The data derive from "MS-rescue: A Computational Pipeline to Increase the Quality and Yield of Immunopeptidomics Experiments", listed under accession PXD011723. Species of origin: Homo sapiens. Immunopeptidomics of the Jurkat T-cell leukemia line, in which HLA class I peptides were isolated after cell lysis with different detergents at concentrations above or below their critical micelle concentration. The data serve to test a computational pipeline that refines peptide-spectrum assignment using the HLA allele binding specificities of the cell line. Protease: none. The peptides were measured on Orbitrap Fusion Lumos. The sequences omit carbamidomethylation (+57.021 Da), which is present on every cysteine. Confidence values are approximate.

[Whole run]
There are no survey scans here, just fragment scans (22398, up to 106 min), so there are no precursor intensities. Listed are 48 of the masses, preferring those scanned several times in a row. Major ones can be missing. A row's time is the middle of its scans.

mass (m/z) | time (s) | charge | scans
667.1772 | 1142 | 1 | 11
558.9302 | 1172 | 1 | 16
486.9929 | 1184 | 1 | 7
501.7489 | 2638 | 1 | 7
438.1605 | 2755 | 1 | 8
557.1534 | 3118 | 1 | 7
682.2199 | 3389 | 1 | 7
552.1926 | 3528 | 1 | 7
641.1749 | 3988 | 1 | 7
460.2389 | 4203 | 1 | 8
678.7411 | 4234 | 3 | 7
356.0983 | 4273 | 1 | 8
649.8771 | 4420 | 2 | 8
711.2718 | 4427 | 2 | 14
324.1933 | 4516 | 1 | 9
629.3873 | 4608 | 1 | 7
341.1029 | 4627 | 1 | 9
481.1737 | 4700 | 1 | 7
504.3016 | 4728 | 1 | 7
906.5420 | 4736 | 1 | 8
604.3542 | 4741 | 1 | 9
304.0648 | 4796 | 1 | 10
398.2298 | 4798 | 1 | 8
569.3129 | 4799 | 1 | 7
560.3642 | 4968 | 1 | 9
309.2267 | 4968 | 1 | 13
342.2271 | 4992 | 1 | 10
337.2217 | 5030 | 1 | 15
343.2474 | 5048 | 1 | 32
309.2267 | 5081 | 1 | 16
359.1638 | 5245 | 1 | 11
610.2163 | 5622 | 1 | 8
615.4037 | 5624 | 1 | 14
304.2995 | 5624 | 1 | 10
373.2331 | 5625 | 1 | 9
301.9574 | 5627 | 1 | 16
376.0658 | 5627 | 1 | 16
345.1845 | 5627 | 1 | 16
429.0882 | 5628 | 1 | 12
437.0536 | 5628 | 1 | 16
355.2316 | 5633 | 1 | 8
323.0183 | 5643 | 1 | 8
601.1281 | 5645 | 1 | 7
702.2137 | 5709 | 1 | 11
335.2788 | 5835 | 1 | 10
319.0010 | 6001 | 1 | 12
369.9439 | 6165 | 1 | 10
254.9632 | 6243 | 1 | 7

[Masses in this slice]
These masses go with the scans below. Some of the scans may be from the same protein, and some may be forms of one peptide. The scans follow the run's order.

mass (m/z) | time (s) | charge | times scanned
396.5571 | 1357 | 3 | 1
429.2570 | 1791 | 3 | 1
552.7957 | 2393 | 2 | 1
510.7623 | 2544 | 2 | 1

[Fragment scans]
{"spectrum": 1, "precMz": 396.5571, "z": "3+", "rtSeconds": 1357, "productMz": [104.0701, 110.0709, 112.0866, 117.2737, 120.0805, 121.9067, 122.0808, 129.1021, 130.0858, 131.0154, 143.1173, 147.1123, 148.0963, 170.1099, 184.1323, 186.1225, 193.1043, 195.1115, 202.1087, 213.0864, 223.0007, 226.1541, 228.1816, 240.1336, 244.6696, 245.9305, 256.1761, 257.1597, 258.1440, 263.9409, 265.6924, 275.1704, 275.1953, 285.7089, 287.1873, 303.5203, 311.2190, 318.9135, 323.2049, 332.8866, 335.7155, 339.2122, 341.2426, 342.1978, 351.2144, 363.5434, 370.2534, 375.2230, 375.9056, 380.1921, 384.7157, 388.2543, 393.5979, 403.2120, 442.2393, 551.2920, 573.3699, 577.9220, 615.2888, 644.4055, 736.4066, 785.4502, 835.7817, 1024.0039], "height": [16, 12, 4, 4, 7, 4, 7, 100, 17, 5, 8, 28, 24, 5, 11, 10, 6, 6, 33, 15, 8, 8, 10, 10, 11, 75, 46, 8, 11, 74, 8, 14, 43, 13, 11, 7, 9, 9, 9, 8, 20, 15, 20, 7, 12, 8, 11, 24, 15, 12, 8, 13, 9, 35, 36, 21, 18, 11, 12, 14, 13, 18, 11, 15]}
First choice: RVM[Oxidation]PDGKIQK
Conf.: 99%
From: Phenylalanine--tRNA ligase beta subunit (FARSB, Q9NSD9)
Annotation: y1 147.1123, y2 275.1704, y3 388.2543, y5 573.3699, y5(2+) 287.1873, y7 785.4502, b2 256.1761, b3 403.2120, b3(2+) 202.1087, b5 615.2888, y1-18 129.1021, y1-17 130.0858, y2-18 257.1597, y2-17 258.1440, y7-17(2+) 384.7157, b2-17(2+) 120.0805, b3-64 339.2122, b3-18(2+) 193.1043, b5-64 551.2920, b7-64 736.4066, a2 228.1816, p-64(3+) 375.2230, imm(R-17) 112.0866

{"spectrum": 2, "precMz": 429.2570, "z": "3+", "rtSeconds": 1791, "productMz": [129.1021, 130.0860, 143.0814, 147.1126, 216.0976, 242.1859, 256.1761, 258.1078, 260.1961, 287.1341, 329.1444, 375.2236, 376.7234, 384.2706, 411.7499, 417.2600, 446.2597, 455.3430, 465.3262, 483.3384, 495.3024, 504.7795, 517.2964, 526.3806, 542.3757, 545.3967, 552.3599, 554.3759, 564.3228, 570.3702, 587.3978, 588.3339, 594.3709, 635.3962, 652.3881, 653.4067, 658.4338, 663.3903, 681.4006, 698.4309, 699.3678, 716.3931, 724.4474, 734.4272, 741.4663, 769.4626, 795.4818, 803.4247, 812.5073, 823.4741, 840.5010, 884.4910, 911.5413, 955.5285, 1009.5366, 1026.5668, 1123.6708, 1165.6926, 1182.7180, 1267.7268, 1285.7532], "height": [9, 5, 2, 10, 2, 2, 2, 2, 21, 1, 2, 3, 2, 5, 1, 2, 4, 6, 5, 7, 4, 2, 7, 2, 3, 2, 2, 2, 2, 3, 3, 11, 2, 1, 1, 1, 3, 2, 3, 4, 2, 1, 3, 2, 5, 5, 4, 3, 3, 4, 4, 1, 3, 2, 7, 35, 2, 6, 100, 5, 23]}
First choice: RVKVSQAAADLK
Conf.: 99%
From: Guanine nucleotide-binding protein G(I)/G(S)/G(O) subunit gamma-5 (GNG5, P63218)
Annotation: y1 147.1126, y2 260.1961, y3 375.2236, y4 446.2597, y5 517.2964, y6 588.3339, y7 716.3931, y8 803.4247, b2 256.1761, b3 384.2706, b4 483.3384, b5 570.3702, b6 698.4309, b7 769.4626, b8 840.5010, b9 911.5413, b10 1026.5668, y1-18 129.1021, y1-17 130.0860, y2-18 242.1859, y7-17 699.3678, b4-18 465.3262, b5-18 552.3599, b6-17 681.4006, b7-17(2+) 376.7234, b8-17 823.4741, b8-18(2+) 411.7499, b10-17 1009.5366, b10-18(2+) 504.7795, a4 455.3430, a5 542.3757, a7 741.4663, a8 812.5073, p 1285.7532, int(AA) 143.0814, int(SQ) 216.0976, int(AAD) 258.1078, int(SQA) 287.1341, int(AAAD) 329.1444

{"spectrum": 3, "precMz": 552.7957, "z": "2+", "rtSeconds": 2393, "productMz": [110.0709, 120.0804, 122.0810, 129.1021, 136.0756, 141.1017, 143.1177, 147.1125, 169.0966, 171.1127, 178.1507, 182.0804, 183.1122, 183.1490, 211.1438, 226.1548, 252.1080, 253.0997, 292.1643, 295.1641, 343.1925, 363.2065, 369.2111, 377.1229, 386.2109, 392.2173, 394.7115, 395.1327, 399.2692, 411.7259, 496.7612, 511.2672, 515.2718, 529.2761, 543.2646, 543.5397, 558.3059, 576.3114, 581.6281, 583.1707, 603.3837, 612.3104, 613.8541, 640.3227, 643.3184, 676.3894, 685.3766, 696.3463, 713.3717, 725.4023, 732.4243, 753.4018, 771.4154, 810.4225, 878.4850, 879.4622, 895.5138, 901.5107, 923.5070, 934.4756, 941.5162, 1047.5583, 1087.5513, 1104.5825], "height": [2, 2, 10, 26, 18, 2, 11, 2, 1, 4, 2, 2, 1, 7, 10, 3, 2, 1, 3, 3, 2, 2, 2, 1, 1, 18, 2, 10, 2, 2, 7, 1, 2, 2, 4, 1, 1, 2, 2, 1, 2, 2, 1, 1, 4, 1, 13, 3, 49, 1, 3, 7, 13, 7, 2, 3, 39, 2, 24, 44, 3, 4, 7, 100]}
First choice: GLYKNHPLY
Conf.: 99%
From: DNA repair protein complementing XP-C cells (XPC, Q01831)
Annotation: y1 182.0804, y2 295.1641, y3 392.2173, y4 529.2761, y5 643.3184, y6 771.4154, y6(2+) 386.2109, y7 934.4756, y8 1047.5583, b2 171.1127, b5 576.3114, b6 713.3717, b7 810.4225, b8 923.5070, y4-18 511.2672, b5-18 558.3059, b6-17 696.3463, a2 143.1177, a6 685.3766, a8 895.5138, p 1104.5825, int(PL-28) 183.1490, int(PL) 211.1438, int(NH) 252.1080, int(YK) 292.1643, int(YKNH) 543.2646, imm(H) 110.0709, imm(Y) 136.0756

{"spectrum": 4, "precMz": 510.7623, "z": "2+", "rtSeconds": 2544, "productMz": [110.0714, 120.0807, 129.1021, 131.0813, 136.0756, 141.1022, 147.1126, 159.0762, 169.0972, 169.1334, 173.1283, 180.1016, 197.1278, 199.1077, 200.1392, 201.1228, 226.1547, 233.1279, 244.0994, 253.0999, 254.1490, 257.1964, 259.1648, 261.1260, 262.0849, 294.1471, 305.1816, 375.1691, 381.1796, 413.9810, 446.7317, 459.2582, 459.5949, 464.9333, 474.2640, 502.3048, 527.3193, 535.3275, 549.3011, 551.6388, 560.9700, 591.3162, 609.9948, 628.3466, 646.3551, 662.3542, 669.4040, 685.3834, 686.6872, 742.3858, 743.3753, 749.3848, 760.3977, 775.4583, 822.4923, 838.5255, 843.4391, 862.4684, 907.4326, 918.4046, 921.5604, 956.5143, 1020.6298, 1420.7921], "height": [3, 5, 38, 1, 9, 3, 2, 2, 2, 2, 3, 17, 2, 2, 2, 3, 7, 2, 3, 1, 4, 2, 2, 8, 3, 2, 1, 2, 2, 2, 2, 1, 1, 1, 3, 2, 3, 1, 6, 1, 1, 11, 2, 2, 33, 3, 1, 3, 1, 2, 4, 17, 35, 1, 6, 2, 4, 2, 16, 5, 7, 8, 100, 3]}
First choice: IM[Oxidation]NPPFGTK
Conf.: 99%
From: rRNA N(6)-adenosine-methyltransferase METTL5 (METTL5, Q9NRN9)
Annotation: y1 147.1126, y3 305.1816, y5 549.3011, y6 646.3551, y7 760.3977, y8 907.4326, b2 261.1260, b3 375.1691, y1-18 129.1021, y6-18 628.3466, y7-18 742.3858, y7-17 743.3753, y8-64 843.4391, b2-64 197.1278, imm(F) 120.0807

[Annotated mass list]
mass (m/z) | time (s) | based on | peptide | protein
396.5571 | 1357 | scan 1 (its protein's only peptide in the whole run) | RVM[Oxidation]PDGKIQK | FARSB (rests on one peptide)
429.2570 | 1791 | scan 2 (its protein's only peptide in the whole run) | RVKVSQAAADLK | GNG5 (rests on one peptide)
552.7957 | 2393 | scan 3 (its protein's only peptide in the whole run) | GLYKNHPLY | XPC (rests on one peptide)
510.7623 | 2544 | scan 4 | IM[Oxidation]NPPFGTK | METTL5